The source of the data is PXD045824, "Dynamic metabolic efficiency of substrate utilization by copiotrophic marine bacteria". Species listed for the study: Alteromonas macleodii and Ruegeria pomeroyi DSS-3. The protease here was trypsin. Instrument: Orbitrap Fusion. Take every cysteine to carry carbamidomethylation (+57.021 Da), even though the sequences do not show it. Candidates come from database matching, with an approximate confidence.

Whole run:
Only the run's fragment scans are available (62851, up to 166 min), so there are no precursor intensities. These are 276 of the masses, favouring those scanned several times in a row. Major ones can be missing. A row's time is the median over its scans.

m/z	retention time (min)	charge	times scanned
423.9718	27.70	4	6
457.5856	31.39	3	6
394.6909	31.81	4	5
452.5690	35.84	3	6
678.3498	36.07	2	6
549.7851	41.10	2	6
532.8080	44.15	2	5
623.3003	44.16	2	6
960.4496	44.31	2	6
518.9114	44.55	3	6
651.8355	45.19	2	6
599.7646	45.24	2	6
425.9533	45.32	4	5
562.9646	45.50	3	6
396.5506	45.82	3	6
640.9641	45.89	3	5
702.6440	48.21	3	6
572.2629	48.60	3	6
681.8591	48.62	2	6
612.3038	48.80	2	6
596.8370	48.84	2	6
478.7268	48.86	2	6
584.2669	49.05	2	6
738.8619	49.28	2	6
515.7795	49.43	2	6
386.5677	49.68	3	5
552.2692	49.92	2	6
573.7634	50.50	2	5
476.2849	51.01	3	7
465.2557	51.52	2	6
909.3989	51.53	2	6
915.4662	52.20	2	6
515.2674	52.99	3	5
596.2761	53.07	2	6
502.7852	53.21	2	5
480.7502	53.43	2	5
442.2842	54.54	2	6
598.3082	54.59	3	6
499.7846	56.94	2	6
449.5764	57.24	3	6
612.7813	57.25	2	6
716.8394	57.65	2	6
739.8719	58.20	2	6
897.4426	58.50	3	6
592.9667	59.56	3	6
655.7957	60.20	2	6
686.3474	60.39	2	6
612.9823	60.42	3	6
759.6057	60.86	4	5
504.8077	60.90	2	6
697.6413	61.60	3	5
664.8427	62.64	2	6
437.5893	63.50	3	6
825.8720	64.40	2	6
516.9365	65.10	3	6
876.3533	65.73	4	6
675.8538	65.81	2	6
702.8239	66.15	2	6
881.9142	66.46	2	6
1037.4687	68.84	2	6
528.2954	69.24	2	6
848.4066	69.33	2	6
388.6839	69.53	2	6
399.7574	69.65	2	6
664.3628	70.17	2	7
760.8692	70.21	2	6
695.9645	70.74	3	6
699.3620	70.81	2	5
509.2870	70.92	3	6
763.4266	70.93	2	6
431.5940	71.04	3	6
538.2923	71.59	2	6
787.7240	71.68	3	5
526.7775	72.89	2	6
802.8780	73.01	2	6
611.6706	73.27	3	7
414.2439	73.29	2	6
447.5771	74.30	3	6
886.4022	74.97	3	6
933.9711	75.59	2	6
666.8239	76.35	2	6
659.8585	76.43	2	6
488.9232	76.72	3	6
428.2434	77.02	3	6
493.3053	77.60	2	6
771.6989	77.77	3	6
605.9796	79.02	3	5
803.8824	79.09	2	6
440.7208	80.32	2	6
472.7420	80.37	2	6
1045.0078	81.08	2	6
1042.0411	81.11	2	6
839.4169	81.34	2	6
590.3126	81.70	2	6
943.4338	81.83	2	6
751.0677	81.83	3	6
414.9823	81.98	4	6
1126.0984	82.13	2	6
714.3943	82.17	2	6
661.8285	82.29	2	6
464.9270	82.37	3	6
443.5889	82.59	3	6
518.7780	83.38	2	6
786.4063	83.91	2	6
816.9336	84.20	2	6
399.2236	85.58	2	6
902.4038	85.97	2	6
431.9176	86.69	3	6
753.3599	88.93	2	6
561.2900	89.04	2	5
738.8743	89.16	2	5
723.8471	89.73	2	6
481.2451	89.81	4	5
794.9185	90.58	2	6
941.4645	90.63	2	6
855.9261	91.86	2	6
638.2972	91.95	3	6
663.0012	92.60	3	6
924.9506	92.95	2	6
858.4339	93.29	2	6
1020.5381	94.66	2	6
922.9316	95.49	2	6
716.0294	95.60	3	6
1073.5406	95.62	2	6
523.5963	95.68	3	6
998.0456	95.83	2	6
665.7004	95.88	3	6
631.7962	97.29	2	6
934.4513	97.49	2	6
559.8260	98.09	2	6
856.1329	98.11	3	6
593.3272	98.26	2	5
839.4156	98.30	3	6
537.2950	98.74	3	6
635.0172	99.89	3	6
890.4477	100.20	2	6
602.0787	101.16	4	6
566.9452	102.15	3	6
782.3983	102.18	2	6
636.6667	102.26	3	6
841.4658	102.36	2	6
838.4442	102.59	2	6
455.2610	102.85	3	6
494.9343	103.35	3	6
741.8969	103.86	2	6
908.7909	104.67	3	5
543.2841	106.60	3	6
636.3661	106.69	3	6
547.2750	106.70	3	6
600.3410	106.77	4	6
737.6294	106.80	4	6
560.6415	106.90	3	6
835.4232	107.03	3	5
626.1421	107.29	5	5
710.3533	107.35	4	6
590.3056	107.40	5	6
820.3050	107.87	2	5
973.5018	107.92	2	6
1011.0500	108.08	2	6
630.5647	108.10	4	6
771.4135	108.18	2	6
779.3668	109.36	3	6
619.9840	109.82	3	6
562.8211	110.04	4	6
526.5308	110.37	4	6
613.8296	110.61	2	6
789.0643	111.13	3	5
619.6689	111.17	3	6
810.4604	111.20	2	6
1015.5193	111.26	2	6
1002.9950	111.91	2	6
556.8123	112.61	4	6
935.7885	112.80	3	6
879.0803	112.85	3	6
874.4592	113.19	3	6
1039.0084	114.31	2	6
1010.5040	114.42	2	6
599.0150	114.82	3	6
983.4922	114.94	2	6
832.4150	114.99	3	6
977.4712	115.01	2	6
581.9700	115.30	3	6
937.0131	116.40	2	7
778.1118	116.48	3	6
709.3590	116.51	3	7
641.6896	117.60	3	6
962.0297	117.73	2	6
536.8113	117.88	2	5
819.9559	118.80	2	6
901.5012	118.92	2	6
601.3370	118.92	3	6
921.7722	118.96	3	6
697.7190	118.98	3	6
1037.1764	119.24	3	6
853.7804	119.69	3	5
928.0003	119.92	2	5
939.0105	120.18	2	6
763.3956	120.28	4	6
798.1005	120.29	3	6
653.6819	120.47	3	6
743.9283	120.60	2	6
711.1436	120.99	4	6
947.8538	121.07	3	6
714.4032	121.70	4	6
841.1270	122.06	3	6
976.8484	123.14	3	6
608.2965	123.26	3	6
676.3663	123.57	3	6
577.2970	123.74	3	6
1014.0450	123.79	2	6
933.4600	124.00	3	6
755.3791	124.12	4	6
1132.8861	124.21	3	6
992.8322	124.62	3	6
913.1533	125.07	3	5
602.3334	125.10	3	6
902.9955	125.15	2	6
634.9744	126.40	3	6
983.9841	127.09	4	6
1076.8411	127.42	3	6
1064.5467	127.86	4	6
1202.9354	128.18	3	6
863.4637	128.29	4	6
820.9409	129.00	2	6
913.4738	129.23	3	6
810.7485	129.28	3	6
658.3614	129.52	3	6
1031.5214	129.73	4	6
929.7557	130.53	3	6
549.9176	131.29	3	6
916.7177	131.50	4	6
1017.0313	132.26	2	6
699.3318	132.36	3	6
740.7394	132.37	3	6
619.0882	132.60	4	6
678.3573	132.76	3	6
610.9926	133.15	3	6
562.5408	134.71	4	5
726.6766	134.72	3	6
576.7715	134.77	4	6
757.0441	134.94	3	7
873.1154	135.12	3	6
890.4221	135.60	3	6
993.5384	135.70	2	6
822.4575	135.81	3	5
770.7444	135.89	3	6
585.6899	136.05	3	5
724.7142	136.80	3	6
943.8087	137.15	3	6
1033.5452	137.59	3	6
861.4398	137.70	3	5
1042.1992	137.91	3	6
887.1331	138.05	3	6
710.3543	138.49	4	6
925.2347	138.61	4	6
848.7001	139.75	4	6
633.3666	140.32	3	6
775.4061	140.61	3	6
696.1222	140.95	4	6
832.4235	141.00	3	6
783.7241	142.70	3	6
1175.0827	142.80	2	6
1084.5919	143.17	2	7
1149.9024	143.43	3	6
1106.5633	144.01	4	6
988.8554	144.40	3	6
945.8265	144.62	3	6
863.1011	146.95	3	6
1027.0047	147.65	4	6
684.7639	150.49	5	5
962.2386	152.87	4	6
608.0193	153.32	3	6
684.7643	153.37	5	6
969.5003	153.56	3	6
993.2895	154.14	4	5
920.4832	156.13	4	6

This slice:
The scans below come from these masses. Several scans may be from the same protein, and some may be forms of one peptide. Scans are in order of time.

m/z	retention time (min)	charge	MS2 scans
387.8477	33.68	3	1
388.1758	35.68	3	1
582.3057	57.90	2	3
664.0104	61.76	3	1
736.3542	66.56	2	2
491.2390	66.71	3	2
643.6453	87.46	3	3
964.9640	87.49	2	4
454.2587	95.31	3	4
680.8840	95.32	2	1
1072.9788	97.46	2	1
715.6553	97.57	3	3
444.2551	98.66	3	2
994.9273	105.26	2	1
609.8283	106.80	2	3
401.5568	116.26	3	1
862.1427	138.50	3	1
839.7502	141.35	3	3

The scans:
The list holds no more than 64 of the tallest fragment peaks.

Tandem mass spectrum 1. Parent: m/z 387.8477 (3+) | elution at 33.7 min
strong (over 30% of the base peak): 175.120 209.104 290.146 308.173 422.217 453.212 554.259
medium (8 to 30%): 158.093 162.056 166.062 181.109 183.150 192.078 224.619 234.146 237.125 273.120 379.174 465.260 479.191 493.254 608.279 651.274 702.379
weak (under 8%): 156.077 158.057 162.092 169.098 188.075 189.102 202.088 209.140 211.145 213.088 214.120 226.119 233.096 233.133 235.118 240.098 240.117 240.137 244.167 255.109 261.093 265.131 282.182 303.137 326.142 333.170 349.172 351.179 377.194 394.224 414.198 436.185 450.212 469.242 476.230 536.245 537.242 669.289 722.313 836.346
Likeliest peptide: AHVNADTYDR
Posterior probability: 99%
Protein: Acetyl-coenzyme A synthetase (acs, Q5LSF5)
Fragment annotation:
175.120  y1
290.146  y2
453.212  y3
554.259  y4
669.289  y5
209.104  b2
308.173  b3
422.217  b4
493.254  b5
608.279  b6
158.093  y1-NH3
273.120  y2-NH3
436.185  y3-NH3
536.245  y4-H2O
651.274  y5-H2O
326.142  y5-H2O^2
722.313  y6-H2O
537.242  y9-NH3^2
476.230  b5-NH3
181.109  a2
394.224  a4
465.260  a5
214.120  VN internal
351.179  HVN internal

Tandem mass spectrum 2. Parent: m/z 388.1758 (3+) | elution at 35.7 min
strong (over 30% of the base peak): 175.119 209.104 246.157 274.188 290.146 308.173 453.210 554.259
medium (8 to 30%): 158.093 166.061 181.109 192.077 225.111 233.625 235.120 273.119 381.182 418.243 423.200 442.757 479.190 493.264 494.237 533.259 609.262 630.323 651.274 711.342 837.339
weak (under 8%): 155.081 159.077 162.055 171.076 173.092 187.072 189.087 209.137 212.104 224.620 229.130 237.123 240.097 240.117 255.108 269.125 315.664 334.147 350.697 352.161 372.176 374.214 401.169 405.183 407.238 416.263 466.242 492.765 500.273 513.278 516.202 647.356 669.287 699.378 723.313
Against scan 1, this peptide measures about 0.98 Da heavier. Recurring here: scan 1's b2, b3, y1, y2, y3, y4 and y5. Shifted by that mass: that scan's b4 to 423.200, b5 to 494.237, b6 to 609.262.
Likeliest peptide: AHVN[Deamidated]ADTYDR
Posterior probability: 99%
Protein: Acetyl-coenzyme A synthetase (acs, Q5LSF5)
Fragment annotation:
175.119  y1
290.146  y2
453.210  y3
554.259  y4
669.287  y5
209.104  b2
308.173  b3
423.200  b4
212.104  b4^2
494.237  b5
609.262  b6
158.093  y1-NH3
273.119  y2-NH3
651.274  y5-H2O
837.339  y7-H2O
181.109  a2
466.242  a5
159.077  N[Deamidated]A-CO internal
187.072  N[Deamidated]A internal
352.161  HVN[Deamidated] internal
401.169  VN[Deamidated]AD internal

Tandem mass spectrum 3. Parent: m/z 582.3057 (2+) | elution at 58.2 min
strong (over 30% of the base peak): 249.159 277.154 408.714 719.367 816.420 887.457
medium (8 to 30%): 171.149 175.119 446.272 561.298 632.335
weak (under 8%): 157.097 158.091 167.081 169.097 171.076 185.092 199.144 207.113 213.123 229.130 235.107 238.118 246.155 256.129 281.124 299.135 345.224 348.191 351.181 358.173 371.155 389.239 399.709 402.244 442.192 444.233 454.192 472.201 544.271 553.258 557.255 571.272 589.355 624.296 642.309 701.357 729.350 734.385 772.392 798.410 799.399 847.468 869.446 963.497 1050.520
Likeliest peptide: LYAPSADTVAR
Posterior probability: 99%
Protein: Acetyl-coenzyme A synthetase (acs, Q5LSF5)
Fragment annotation:
175.119  y1
246.155  y2
345.224  y3
446.272  y4
561.298  y5
632.335  y6
719.367  y7
816.420  y8
408.714  y8^2
887.457  y9
444.233  y9^2
1050.520  y10
277.154  b2
348.191  b3
158.091  y1-NH3
229.130  y2-NH3
544.271  y5-NH3
701.357  y7-H2O
351.181  y7-H2O^2
798.410  y8-H2O
799.399  y8-NH3
399.709  y8-H2O^2
869.446  y9-H2O
249.159  a2
157.097  PS-CO internal
167.081  PS-H2O internal
169.097  AP internal
185.092  PS internal
207.113  YA-CO internal
235.107  YA internal
238.118  APS-H2O internal
256.129  APS internal
371.155  PSAD internal
472.201  PSADT internal
571.272  PSADTV internal

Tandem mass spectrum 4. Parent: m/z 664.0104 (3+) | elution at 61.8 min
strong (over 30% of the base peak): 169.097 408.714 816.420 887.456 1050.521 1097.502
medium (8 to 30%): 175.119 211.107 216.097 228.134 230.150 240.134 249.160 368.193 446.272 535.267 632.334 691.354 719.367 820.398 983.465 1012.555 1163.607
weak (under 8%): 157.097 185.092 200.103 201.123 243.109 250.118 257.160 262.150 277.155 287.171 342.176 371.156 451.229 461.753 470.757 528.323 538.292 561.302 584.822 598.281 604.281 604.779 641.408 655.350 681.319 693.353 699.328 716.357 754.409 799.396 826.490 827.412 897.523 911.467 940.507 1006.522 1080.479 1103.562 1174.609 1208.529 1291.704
Against scan 3, the neutral mass is about 826.41 Da heavier. The peaks in common include that scan's y4, y5, y6, y7, y8, y8^2, y9 and y10. Moved by the same mass: scan 3's b2 to 1103.562 (b10 here), b3 to 1174.609 (b11 here).
Likeliest peptide: PAAQTETKLYAPSADTVAR
Posterior probability: 99%
Protein: Acetyl-coenzyme A synthetase (acs, Q5LSF5)
Fragment annotation:
175.119  y1
446.272  y4
561.302  y5
632.334  y6
719.367  y7
816.420  y8
408.714  y8^2
887.456  y9
1050.521  y10
1163.607  y11
1291.704  y12
911.467  y17^2
169.097  b2
240.134  b3
368.193  b4
598.281  b6
699.328  b7
940.507  b9
470.757  b9^2
1103.562  b10
1174.609  b11
799.396  y8-NH3
451.229  b5-H2O
681.319  b7-H2O
461.753  b9-H2O^2
157.097  PS-CO internal
185.092  PS internal
200.103  AQ internal
201.123  TV internal
230.150  TK internal
249.160  LY-CO internal
277.155  LY internal
371.156  PSAD internal

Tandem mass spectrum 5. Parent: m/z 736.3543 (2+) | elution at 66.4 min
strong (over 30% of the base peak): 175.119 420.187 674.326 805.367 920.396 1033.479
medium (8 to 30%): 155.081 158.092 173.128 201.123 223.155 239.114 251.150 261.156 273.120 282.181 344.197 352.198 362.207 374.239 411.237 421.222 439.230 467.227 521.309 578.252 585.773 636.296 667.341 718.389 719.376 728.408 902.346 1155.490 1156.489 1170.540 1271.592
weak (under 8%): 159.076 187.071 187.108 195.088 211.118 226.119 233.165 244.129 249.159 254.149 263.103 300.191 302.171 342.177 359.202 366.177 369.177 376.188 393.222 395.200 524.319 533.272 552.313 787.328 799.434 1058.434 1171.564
Likeliest peptide: TVTHIDMPMSPSR
Posterior probability: 99%
Protein: Carbon monoxide dehydrogenase, large subunit (coxL-1, Q5LT95)
Fragment annotation:
175.119  y1
359.202  y3
674.326  y6
805.367  y7
920.396  y8
1033.479  y9
1170.540  y10
585.773  y10^2
1271.592  y11
636.296  y11^2
201.123  b2
302.171  b3
439.230  b4
552.313  b5
667.341  b6
158.092  y1-NH3
342.177  y3-NH3
421.222  b4-H2O
173.128  a2
411.237  a4
524.319  a5
211.118  TH-CO internal
223.155  HI-CO internal
239.114  TH internal
251.150  HI internal
352.198  THI internal
366.177  HID internal
467.227  THID internal
Another precursor seems to contribute: DAEPGVDTMCGYR, charge 2, m/z 735.80; its peaks: b2 187.071, y3 395.200, y7 902.346, y9 1058.434, y10 1155.490

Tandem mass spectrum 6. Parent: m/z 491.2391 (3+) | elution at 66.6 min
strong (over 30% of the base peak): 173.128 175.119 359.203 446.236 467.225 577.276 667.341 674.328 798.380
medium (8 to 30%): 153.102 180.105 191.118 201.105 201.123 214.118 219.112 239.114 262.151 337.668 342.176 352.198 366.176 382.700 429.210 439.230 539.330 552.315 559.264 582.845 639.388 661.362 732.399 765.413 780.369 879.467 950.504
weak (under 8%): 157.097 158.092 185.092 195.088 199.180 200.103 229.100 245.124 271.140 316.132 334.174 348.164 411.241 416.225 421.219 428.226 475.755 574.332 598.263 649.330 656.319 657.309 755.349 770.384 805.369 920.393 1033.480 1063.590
Same neutral mass as scan 5, in a different charge state and at about the same time. Shared peaks include scan 5's b5, b6, y1, y3, y6, y7, y8 and y9.
Likeliest peptide: TVTHIDMPMSPSR
Posterior probability: 99%
Protein: Carbon monoxide dehydrogenase, large subunit (coxL-1, Q5LT95)
Fragment annotation:
175.119  y1
262.151  y2
359.203  y3
180.105  y3^2
446.236  y4
577.276  y5
674.328  y6
337.668  y6^2
805.369  y7
920.393  y8
1033.480  y9
201.123  b2
439.230  b4
552.315  b5
667.341  b6
334.174  b6^2
798.380  b7
158.092  y1-NH3
245.124  y2-NH3
342.176  y3-NH3
428.226  y4-H2O
429.210  y4-NH3
559.264  y5-H2O
656.319  y6-H2O
421.219  b4-H2O
649.330  b6-H2O
780.369  b7-H2O
173.128  a2
770.384  a7
157.097  SP-CO internal
185.092  SP internal
201.105  MP-CO internal
229.100  MP internal
239.114  TH internal
316.132  PMS internal
352.198  THI internal
366.176  HID internal
467.225  THID internal

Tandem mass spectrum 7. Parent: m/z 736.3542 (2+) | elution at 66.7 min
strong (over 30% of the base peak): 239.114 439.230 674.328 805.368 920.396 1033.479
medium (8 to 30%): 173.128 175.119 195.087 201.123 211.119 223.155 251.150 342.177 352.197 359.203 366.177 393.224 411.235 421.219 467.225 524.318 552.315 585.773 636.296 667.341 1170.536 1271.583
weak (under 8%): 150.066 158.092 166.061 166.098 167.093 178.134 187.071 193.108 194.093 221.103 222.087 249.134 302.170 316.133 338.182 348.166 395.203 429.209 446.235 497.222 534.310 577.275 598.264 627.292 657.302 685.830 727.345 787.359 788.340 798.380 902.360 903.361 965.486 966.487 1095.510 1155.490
The same precursor as scan 5 and at about the same time. Shared peaks include that scan's y6, y7, y8, y9, y10, y10^2, y11 and y11^2.
Likeliest peptide: TVTHIDMPMSPSR
Posterior probability: 99%
Protein: Carbon monoxide dehydrogenase, large subunit (coxL-1, Q5LT95)
Fragment annotation:
175.119  y1
359.203  y3
446.235  y4
577.275  y5
674.328  y6
805.368  y7
920.396  y8
1033.479  y9
1170.536  y10
585.773  y10^2
1271.583  y11
636.296  y11^2
685.830  y12^2
201.123  b2
302.170  b3
439.230  b4
552.315  b5
667.341  b6
798.380  b7
158.092  y1-NH3
342.177  y3-NH3
429.209  y4-NH3
657.302  y6-NH3
787.359  y7-H2O
788.340  y7-NH3
903.361  y8-NH3
627.292  y11-H2O^2
421.219  b4-H2O
173.128  a2
411.235  a4
524.318  a5
727.345  precursor-H2O^2
211.119  TH-CO internal
221.103  TH-H2O internal
223.155  HI-CO internal
239.114  TH internal
251.150  HI internal
316.133  PMS internal
338.182  VTH internal
352.197  THI internal
366.177  HID internal
467.225  THID internal

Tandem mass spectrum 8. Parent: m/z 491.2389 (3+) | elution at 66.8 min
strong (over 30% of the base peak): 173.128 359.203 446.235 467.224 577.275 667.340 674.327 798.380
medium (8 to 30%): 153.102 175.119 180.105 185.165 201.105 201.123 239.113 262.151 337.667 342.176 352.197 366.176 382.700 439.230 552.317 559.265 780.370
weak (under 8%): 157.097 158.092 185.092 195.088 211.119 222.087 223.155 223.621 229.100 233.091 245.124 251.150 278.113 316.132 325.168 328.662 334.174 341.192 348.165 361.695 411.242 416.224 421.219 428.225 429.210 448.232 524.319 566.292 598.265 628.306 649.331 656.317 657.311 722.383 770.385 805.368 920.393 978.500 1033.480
Same precursor as scan 6 and at about the same time. Recurring here: that scan's y3^2, y4, y5, y6, y6^2, y7, y8 and y9.
Likeliest peptide: TVTHIDMPMSPSR
Posterior probability: 99%
Protein: Carbon monoxide dehydrogenase, large subunit (coxL-1, Q5LT95)
Fragment annotation:
175.119  y1
262.151  y2
359.203  y3
180.105  y3^2
446.235  y4
223.621  y4^2
577.275  y5
674.327  y6
337.667  y6^2
805.368  y7
920.393  y8
1033.480  y9
201.123  b2
439.230  b4
552.317  b5
667.340  b6
334.174  b6^2
798.380  b7
158.092  y1-NH3
245.124  y2-NH3
341.192  y3-H2O
342.176  y3-NH3
428.225  y4-H2O
429.210  y4-NH3
559.265  y5-H2O
656.317  y6-H2O
328.662  y6-H2O^2
421.219  b4-H2O
649.331  b6-H2O
325.168  b6-H2O^2
780.370  b7-H2O
173.128  a2
524.319  a5
770.385  a7
157.097  SP-CO internal
185.092  SP internal
201.105  MP-CO internal
211.119  TH-CO internal
223.155  HI-CO internal
229.100  MP internal
239.113  TH internal
251.150  HI internal
316.132  PMS internal
352.197  THI internal
366.176  HID internal
467.224  THID internal

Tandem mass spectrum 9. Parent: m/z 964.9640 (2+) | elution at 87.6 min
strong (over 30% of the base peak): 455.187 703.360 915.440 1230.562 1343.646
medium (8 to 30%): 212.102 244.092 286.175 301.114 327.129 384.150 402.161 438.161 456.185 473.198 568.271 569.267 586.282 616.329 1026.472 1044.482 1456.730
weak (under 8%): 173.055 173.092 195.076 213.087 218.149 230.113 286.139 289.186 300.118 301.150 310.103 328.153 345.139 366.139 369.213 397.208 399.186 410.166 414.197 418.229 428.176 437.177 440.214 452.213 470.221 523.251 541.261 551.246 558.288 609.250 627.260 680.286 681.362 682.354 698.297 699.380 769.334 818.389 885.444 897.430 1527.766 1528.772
Likeliest peptide: GDQTAIIWEPDSPTEAAK
Posterior probability: 99%
Protein: Acetyl-coenzyme A synthetase (acs, Q5LSF5)
Fragment annotation:
218.149  y2
289.186  y3
418.229  y4
616.329  y6
703.360  y7
818.389  y8
915.440  y9
1044.482  y10
1230.562  y11
1343.646  y12
1456.730  y13
1527.766  y14
173.055  b2
301.114  b3
402.161  b4
473.198  b5
586.282  b6
885.444  b8
897.430  y9-H2O
1026.472  y10-H2O
384.150  b4-H2O
455.187  b5-H2O
568.271  b6-H2O
558.288  a6
173.092  TA internal
212.102  QT-H2O internal
213.087  PD internal
230.113  QT internal
244.092  DQ internal
286.139  SPT internal
286.175  TAI internal
300.118  PDS internal
301.150  QTA internal
327.129  DQT-H2O internal
345.139  DQT internal
399.186  PTEA internal
470.221  PTEAA internal
627.260  PDSPTE internal
1528.772  y14 isotope

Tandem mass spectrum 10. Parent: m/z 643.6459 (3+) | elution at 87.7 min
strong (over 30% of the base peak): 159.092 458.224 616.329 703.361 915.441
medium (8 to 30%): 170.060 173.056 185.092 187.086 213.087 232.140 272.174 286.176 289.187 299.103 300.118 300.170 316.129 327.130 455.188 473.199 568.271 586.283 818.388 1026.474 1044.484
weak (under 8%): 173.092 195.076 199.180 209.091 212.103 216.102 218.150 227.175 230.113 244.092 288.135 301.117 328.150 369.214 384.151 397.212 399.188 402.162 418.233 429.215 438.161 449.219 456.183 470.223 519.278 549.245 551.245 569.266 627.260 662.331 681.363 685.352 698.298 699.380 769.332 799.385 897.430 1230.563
Same neutral mass as scan 9, in a different charge state and at about the same time. Recurring here: scan 9's y3, y4, y6, y7, y8, y9, y10 and y11.
Likeliest peptide: GDQTAIIWEPDSPTEAAK
Posterior probability: 99%
Protein: Acetyl-coenzyme A synthetase (acs, Q5LSF5)
Fragment annotation:
218.150  y2
289.187  y3
418.233  y4
519.278  y5
616.329  y6
703.361  y7
818.388  y8
915.441  y9
458.224  y9^2
1044.484  y10
1230.563  y11
173.056  b2
301.117  b3
402.162  b4
473.199  b5
586.283  b6
685.352  y7-H2O
897.430  y9-H2O
449.219  y9-H2O^2
1026.474  y10-H2O
384.151  b4-H2O
455.188  b5-H2O
568.271  b6-H2O
681.363  b7-H2O
173.092  TA internal
185.092  SP internal
199.180  II-CO internal
212.103  QT-H2O internal
213.087  PD internal
227.175  II internal
230.113  QT internal
244.092  DQ internal
272.174  IW-CO internal
286.176  TAI internal
288.135  WE-CO internal
300.118  PDS internal
300.170  IW internal
316.129  WE internal
328.150  PTE internal
399.188  PTEA internal
429.215  IWE internal
470.223  PTEAA internal
627.260  PDSPTE internal
159.092  imm(W)

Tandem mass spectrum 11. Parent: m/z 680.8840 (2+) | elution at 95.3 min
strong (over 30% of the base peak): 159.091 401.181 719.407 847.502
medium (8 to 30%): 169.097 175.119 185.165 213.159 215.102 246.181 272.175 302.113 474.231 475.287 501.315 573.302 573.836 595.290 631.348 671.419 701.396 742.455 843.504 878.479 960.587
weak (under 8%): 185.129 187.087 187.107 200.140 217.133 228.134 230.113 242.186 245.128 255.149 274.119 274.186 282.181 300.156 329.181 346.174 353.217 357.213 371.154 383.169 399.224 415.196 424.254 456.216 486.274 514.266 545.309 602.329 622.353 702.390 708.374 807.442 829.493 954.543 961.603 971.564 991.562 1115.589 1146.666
Likeliest peptide: VDWIKPFTQVK
Posterior probability: 99%
Protein: Acetyl-coenzyme A synthetase (acs, Q5LSF5)
Fragment annotation:
246.181  y2
475.287  y4
622.353  y5
719.407  y6
847.502  y7
424.254  y7^2
960.587  y8
1146.666  y9
573.836  y9^2
631.348  y10^2
215.102  b2
401.181  b3
514.266  b4
1115.589  b9
357.213  y3-NH3
701.396  y6-H2O
829.493  y7-H2O
383.169  b3-H2O
187.107  a2
486.274  a4
200.140  QV-CO internal
217.133  PF-CO internal
228.134  QV internal
230.113  TQ internal
242.186  IK internal
245.128  PF internal
274.119  DW-CO internal
302.113  DW internal
329.181  TQV internal
346.174  PFT internal
415.196  DWI internal
474.231  PFTQ internal
573.302  PFTQV internal
159.091  imm(W)
Another precursor seems to contribute: VLADLEGANADQTAGINIVR, charge 3, m/z 680.69; its peaks: y1 175.119, b2 213.159, y2 274.186, b4 399.224, y4 501.315, y6 671.419, y7 742.455, y8 843.504, y9 971.564

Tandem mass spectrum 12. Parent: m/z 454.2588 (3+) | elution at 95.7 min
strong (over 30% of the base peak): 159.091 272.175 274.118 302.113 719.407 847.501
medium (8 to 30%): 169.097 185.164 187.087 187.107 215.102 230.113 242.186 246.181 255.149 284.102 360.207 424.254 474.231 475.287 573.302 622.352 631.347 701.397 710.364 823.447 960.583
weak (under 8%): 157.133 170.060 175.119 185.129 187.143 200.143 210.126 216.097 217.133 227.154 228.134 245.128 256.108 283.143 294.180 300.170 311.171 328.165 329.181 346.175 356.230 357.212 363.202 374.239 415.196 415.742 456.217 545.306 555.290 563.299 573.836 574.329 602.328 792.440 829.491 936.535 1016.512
The same neutral mass as scan 11, at another charge and at about the same time. The peaks in common include that scan's y4, y5, y6, y7, y7^2, y8, y9^2 and y10^2.
Likeliest peptide: VDWIKPFTQVK
Posterior probability: 99%
Protein: Acetyl-coenzyme A synthetase (acs, Q5LSF5)
Fragment annotation:
246.181  y2
374.239  y3
475.287  y4
622.352  y5
719.407  y6
360.207  y6^2
847.501  y7
424.254  y7^2
960.583  y8
573.836  y9^2
631.347  y10^2
215.102  b2
356.230  y3-H2O
357.212  y3-NH3
701.397  y6-H2O
829.491  y7-H2O
415.742  y7-NH3^2
187.107  a2
217.133  PF-CO internal
228.134  QV internal
230.113  TQ internal
242.186  IK internal
245.128  PF internal
272.175  WI-CO internal
274.118  DW-CO internal
300.170  WI internal
302.113  DW internal
311.171  TQV-H2O internal
328.165  PFT-H2O internal
329.181  TQV internal
346.175  PFT internal
415.196  DWI internal
474.231  PFTQ internal
573.302  PFTQV internal
159.091  imm(W)

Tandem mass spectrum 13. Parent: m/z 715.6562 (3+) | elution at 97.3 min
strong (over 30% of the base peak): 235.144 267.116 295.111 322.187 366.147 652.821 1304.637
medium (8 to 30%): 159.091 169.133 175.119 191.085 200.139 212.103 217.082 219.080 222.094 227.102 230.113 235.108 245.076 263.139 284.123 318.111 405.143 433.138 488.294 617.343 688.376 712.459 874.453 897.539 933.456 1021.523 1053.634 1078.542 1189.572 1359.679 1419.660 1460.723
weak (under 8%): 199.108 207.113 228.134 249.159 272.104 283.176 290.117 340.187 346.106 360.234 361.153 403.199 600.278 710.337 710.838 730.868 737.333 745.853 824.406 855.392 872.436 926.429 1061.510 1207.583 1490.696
Likeliest peptide: MYAASMADPEGFWAEQGKR
Posterior probability: 99%
Protein: Acetyl-coenzyme A synthetase (acs, Q5LSF5)
Fragment annotation:
175.119  y1
360.234  y3
488.294  y4
688.376  y6
874.453  y7
1021.523  y8
1078.542  y9
1207.583  y10
1304.637  y11
652.821  y11^2
1419.660  y12
710.337  y12^2
1490.696  y13
745.853  y13^2
295.111  b2
366.147  b3
1061.510  y9-NH3
1189.572  y10-H2O
267.116  a2
191.085  SM-CO internal
199.108  PE-CO internal
207.113  YA-CO internal
212.103  AAS-H2O internal
219.080  SM internal
227.102  PE internal
230.113  AAS internal
235.108  YA internal
272.104  ASM-H2O internal
284.123  ADP internal
290.117  ASM internal
318.111  MAD internal
361.153  AASM internal
405.143  SMAD internal
159.091  imm(W)
710.838  y12^2 isotope
Another precursor seems to contribute: VYLGGPVTGIQQPVHYDFR, charge 3, m/z 716.04; its peaks: b2 263.139, y2 322.187, y4 600.278, y5 737.333, y7 933.456, y11 1359.679, y12 1460.723

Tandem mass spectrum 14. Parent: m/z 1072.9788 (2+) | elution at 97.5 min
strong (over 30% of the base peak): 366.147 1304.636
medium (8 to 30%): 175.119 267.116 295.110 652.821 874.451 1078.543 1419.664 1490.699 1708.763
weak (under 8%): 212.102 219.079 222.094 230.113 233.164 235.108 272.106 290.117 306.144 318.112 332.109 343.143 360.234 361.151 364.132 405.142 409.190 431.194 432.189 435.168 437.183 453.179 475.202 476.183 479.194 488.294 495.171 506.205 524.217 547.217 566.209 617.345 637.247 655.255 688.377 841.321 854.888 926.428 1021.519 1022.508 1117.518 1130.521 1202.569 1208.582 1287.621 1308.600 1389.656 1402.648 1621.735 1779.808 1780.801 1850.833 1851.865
The same neutral mass as scan 13, in a different charge state and at about the same time. The peaks in common include that scan's y6, y7, y8, y9, y11, y11^2, y12 and y13.
Likeliest peptide: MYAASMADPEGFWAEQGKR
Posterior probability: 99%
Protein: Acetyl-coenzyme A synthetase (acs, Q5LSF5)
Fragment annotation:
175.119  y1
360.234  y3
488.294  y4
688.377  y6
874.451  y7
1021.519  y8
1078.543  y9
1304.636  y11
652.821  y11^2
1419.664  y12
1490.699  y13
1621.735  y14
1708.763  y15
854.888  y15^2
1779.808  y16
1850.833  y17
295.110  b2
366.147  b3
437.183  b4
524.217  b5
655.255  b6
841.321  b8
1402.648  y12-NH3
506.205  b5-H2O
637.247  b6-H2O
267.116  a2
409.190  a4
212.102  AAS-H2O internal
219.079  SM internal
230.113  AAS internal
235.108  YA internal
272.106  ASM-H2O internal
290.117  ASM internal
306.144  YAA internal
318.112  MAD internal
361.151  AASM internal
405.142  SMAD internal
431.194  PEGF internal
1780.801  y16 isotope

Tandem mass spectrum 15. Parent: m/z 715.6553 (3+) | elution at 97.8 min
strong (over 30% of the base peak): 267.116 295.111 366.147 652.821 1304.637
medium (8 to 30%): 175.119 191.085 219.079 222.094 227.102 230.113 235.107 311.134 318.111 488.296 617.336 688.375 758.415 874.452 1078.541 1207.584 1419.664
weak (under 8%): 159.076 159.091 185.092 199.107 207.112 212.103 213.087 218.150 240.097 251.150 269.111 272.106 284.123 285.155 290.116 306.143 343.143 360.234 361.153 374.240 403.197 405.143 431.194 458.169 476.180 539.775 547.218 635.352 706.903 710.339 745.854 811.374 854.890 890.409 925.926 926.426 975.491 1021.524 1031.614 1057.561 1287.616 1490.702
Same neutral mass as scan 14, at another charge and at about the same time. Recurring here: scan 14's y7, y8, y9, y11, y11^2, y12, y13 and y15^2.
Likeliest peptide: MYAASMADPEGFWAEQGKR
Posterior probability: 99%
Protein: Acetyl-coenzyme A synthetase (acs, Q5LSF5)
Fragment annotation:
175.119  y1
360.234  y3
488.296  y4
617.336  y5
688.375  y6
874.452  y7
1021.524  y8
1078.541  y9
539.775  y9^2
1207.584  y10
1304.637  y11
652.821  y11^2
1419.664  y12
710.339  y12^2
1490.702  y13
745.854  y13^2
811.374  y14^2
854.890  y15^2
890.409  y16^2
925.926  y17^2
295.111  b2
366.147  b3
1287.616  y11-NH3
267.116  a2
159.076  AS internal
185.092  DP-CO internal
191.085  SM-CO internal
199.107  PE-CO internal
207.112  YA-CO internal
212.103  AAS-H2O internal
213.087  DP internal
219.079  SM internal
227.102  PE internal
230.113  AAS internal
235.107  YA internal
272.106  ASM-H2O internal
284.123  ADP internal
290.116  ASM internal
306.143  YAA internal
318.111  MAD internal
361.153  AASM internal
405.143  SMAD internal
431.194  PEGF internal
159.091  imm(W)
926.426  y17^2 isotope
Another precursor seems to contribute: LHVGLDPDQLDALGQAQGVAK, charge 3, m/z 715.71; its peaks: y2 218.150, b2 251.150, y4 374.240, b6 635.352, y8 758.415, b9 975.491, y11 1057.561

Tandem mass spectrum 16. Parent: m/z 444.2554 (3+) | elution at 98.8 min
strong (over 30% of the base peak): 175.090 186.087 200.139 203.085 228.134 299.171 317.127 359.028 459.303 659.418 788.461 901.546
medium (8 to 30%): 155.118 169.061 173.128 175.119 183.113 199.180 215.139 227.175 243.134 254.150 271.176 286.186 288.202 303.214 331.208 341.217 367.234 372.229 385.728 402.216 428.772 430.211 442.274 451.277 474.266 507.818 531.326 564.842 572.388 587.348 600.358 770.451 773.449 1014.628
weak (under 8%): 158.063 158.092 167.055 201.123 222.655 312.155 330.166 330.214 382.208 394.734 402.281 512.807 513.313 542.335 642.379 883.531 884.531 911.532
Likeliest peptide: MANILESLGVRK
Posterior probability: 99%
Protein: Acetyl-coenzyme A synthetase (acs, Q5LSF5)
Fragment annotation:
303.214  y2
402.281  y3
459.303  y4
572.388  y5
659.418  y6
330.214  y6^2
788.461  y7
394.734  y7^2
901.546  y8
451.277  y8^2
1014.628  y9
507.818  y9^2
564.842  y10^2
600.358  y11^2
203.085  b2
317.127  b3
430.211  b4
286.186  y2-NH3
442.274  y4-NH3
770.451  y7-H2O
385.728  y7-H2O^2
883.531  y8-H2O
175.090  a2
402.216  a4
158.092  AN-CO internal
173.128  SL-CO internal
183.113  SL-H2O internal
186.087  AN internal
199.180  IL-CO internal
200.139  NI-CO internal
201.123  SL internal
215.139  LE-CO internal
227.175  IL internal
228.134  NI internal
243.134  LE internal
299.171  ANI internal
312.155  LES-H2O internal
330.166  LES internal
341.217  NIL internal
884.531  y8-H2O isotope

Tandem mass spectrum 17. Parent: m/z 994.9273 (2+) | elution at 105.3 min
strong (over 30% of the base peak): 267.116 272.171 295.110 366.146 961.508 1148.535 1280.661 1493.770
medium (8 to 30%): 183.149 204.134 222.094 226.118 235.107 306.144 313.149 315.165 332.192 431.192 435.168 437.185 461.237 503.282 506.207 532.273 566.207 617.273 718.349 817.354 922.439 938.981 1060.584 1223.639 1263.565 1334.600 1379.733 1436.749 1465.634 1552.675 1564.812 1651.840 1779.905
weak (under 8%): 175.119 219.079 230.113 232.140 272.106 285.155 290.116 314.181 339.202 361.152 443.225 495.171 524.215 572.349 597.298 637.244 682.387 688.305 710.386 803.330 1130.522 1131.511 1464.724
Relative to scan 14, the neutral mass is about 156.10 Da lighter. The peaks in common include that scan's b2, b3, b4 and b5. Shifted by that mass: that scan's y3 to 204.134 (y2 here), y4 to 332.192 (y3 here), y6 to 532.273 (y5 here), y7 to 718.349 (y6 here), y9 to 922.439 (y8 here).
Likeliest peptide: MYAASMADPEGFWAEQGK
Posterior probability: 99%
Protein: Acetyl-coenzyme A synthetase (acs, Q5LSF5)
Fragment annotation:
204.134  y2
332.192  y3
461.237  y4
532.273  y5
718.349  y6
922.439  y8
1148.535  y10
1263.565  y11
1334.600  y12
1465.634  y13
1552.675  y14
295.110  b2
366.146  b3
437.185  b4
524.215  b5
314.181  y3-H2O
315.165  y3-NH3
443.225  y4-H2O
1130.522  y10-H2O
1131.511  y10-NH3
506.207  b5-H2O
637.244  b6-H2O
267.116  a2
219.079  SM internal
230.113  AAS internal
235.107  YA internal
272.106  ASM-H2O internal
290.116  ASM internal
306.144  YAA internal
361.152  AASM internal
431.192  PEGF internal
617.273  PEGFW internal
688.305  PEGFWA internal
Another precursor seems to contribute: LPQSAGGVGYVPYENLIGR, charge 2, m/z 995.52; its peaks: y1 175.119, y2 232.140, b3 339.202, y5 572.349, b8 710.386, y8 961.508, y10 1223.639, y11 1280.661, y12 1379.733, y13 1436.749, y14 1493.770, y15 1564.812, y16 1651.840, y17 1779.905

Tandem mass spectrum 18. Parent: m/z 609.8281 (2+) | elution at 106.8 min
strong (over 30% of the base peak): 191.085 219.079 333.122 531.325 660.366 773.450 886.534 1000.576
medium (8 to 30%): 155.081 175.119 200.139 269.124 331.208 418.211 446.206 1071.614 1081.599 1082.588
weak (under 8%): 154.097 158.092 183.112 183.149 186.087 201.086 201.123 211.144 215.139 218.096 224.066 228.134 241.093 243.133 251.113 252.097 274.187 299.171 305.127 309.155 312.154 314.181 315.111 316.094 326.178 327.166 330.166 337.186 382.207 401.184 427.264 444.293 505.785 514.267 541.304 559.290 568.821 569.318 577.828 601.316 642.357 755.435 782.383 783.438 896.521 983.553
Likeliest peptide: M[Oxidation]ANILESLGVR
Posterior probability: 99%
Protein: Acetyl-coenzyme A synthetase (acs, Q5LSF5)
Fragment annotation:
175.119  y1
274.187  y2
331.208  y3
444.293  y4
531.325  y5
660.366  y6
773.450  y7
886.534  y8
1000.576  y9
1071.614  y10
219.079  b2
333.122  b3
446.206  b4
559.290  b5
158.092  y1-NH3
314.181  y3-NH3
427.264  y4-NH3
642.357  y6-H2O
755.435  y7-H2O
983.553  y9-NH3
155.081  b2-CH4SO
269.124  b3-CH4SO
315.111  b3-H2O
316.094  b3-NH3
382.207  b4-CH4SO
191.085  a2
305.127  a3
418.211  a4
577.828  precursor-CH4SO^2
601.316  precursor-NH3^2
183.112  SL-H2O internal
186.087  AN internal
200.139  NI-CO internal
201.123  SL internal
215.139  LE-CO internal
228.134  NI internal
243.133  LE internal
299.171  ANI internal
312.154  LES-H2O internal
330.166  LES internal

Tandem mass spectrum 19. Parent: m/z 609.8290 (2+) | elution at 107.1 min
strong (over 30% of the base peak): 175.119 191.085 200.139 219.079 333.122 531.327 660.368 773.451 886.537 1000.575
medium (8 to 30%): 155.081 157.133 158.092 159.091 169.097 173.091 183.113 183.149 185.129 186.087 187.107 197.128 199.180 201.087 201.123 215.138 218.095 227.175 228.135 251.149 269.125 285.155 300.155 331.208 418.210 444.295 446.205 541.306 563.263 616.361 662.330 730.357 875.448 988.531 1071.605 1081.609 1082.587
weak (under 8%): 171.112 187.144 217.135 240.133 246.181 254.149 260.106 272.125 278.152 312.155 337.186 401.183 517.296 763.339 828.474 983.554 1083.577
Same precursor as scan 18 and at about the same time. The peaks in common include scan 18's y3, y4, y5, y6, y7, y8, y9 and y10.
Likeliest peptide: M[Oxidation]ANILESLGVR
Posterior probability: 99%
Protein: Acetyl-coenzyme A synthetase (acs, Q5LSF5)
Fragment annotation:
175.119  y1
331.208  y3
444.295  y4
531.327  y5
660.368  y6
773.451  y7
886.537  y8
1000.575  y9
1071.605  y10
219.079  b2
333.122  b3
446.205  b4
158.092  y1-NH3
983.554  y9-NH3
155.081  b2-CH4SO
269.125  b3-CH4SO
191.085  a2
418.210  a4
171.112  LG internal
183.113  SL-H2O internal
186.087  AN internal
199.180  IL-CO internal
200.139  NI-CO internal
201.123  SL internal
227.175  IL internal
228.135  NI internal

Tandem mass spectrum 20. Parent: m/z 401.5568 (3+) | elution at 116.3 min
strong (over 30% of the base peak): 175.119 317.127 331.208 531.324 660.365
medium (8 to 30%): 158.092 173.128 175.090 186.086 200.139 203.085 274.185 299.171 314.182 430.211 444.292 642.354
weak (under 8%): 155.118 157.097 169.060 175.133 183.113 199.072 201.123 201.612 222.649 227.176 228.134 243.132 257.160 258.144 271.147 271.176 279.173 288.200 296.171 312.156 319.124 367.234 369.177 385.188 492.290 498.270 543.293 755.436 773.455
Relative to scan 18, this peptide measures about 15.99 Da lighter. Shared peaks include scan 18's y1, y2, y3, y4, y5, y6 and y7. Shifted by that mass: scan 18's b2 to 203.085, b3 to 317.127, b4 to 430.211, b5 to 543.293.
Likeliest peptide: MANILESLGVR
Posterior probability: 99%
Protein: Acetyl-coenzyme A synthetase (acs, Q5LSF5)
Fragment annotation:
175.119  y1
274.185  y2
331.208  y3
444.292  y4
222.649  y4^2
531.324  y5
660.365  y6
773.455  y7
203.085  b2
317.127  b3
430.211  b4
543.293  b5
158.092  y1-NH3
257.160  y2-NH3
314.182  y3-NH3
642.354  y6-H2O
755.436  y7-H2O
175.090  a2
157.097  GV internal
173.128  SL-CO internal
183.113  SL-H2O internal
186.086  AN internal
200.139  NI-CO internal
201.123  SL internal
227.176  IL internal
228.134  NI internal
243.132  LE internal
258.144  SLG internal
299.171  ANI internal

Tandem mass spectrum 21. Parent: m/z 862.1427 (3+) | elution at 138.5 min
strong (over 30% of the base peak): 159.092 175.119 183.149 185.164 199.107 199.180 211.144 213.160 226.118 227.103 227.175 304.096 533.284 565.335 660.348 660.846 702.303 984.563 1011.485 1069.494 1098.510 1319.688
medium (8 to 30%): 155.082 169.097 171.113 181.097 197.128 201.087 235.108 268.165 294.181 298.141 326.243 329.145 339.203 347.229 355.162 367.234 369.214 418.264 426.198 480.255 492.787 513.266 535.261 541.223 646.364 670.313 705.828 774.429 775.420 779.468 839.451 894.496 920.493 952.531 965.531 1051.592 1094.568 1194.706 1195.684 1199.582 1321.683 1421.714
Likeliest peptide: ILVLDEPTAVLTPQEADTLFASIK
Posterior probability: 99%
Protein: Sugar ABC transporter, ATP-binding protein (SPO2803, Q5LPP5)
Fragment annotation:
347.229  y3
418.264  y4
565.335  y5
779.468  y7
894.496  y8
965.531  y9
1094.568  y10
1319.688  y12
660.348  y12^2
227.175  b2
326.243  b3
952.531  b9
1051.592  b10
199.180  a2
329.145  QEA internal
355.162  PQE internal
369.214  PTAV internal
426.198  PQEA internal
541.223  PQEAD internal
660.846  y12^2 isotope
Another precursor seems to contribute: DGMVPGIVFGGDNEPLPIQIPFNR, charge 3, m/z 861.44; its peaks: y1 175.119, b3 304.096, y4 533.284, y5 646.364, y6 774.429, y8 984.563, y10 1194.706

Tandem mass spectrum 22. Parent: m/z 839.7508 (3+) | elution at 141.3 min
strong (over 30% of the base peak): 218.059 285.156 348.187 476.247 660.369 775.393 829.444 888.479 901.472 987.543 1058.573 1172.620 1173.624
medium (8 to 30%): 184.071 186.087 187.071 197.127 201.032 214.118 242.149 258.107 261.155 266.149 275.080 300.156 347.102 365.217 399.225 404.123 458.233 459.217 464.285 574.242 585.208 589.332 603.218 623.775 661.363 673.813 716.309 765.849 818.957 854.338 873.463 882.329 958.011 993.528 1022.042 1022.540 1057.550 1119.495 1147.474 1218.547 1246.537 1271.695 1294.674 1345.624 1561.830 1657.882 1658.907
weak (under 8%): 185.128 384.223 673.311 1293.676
Likeliest peptide: no reliable match

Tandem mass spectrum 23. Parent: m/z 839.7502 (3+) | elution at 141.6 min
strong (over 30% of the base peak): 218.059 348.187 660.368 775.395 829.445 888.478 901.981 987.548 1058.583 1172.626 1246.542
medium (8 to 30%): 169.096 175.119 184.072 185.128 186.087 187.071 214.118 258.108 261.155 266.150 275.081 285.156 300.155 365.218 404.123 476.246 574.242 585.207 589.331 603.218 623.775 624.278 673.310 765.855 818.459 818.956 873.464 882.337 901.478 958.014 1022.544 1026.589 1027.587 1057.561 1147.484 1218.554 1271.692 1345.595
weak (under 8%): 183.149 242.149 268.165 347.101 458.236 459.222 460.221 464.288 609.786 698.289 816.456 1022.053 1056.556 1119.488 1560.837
Likeliest peptide: none found

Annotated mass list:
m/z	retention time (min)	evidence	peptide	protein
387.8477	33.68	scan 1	AHVNADTYDR	acs
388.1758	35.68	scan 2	AHVN[Deamidated]ADTYDR	acs
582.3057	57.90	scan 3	LYAPSADTVAR	acs
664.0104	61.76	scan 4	PAAQTETKLYAPSADTVAR	acs
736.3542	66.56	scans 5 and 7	TVTHIDMPMSPSR	coxL-1
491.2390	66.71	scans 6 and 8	TVTHIDMPMSPSR	coxL-1
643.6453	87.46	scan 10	GDQTAIIWEPDSPTEAAK	acs
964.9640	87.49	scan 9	GDQTAIIWEPDSPTEAAK	acs
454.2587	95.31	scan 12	VDWIKPFTQVK	acs
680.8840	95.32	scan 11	VDWIKPFTQVK	acs
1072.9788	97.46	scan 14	MYAASMADPEGFWAEQGKR	acs
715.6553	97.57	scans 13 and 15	MYAASMADPEGFWAEQGKR	acs
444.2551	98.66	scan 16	MANILESLGVRK	acs
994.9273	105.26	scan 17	MYAASMADPEGFWAEQGK	acs
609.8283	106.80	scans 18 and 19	M[Oxidation]ANILESLGVR	acs
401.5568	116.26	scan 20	MANILESLGVR	acs
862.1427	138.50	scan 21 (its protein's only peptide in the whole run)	ILVLDEPTAVLTPQEADTLFASIK	Sugar ABC transporter, ATP-binding protein (Q5LPP5) (rests on one peptide)
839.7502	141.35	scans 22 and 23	unknown	-

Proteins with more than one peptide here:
- Scans 1, 2, 3, 4, 9, 10, 11, 12, 13, 14, 15, 16, 17, 18, 19 and 20: 9 peptides of Acetyl-coenzyme A synthetase (acs, Q5LSF5). These scans cover residues 3-61, 95-112 and 126-137 of its 654 residues.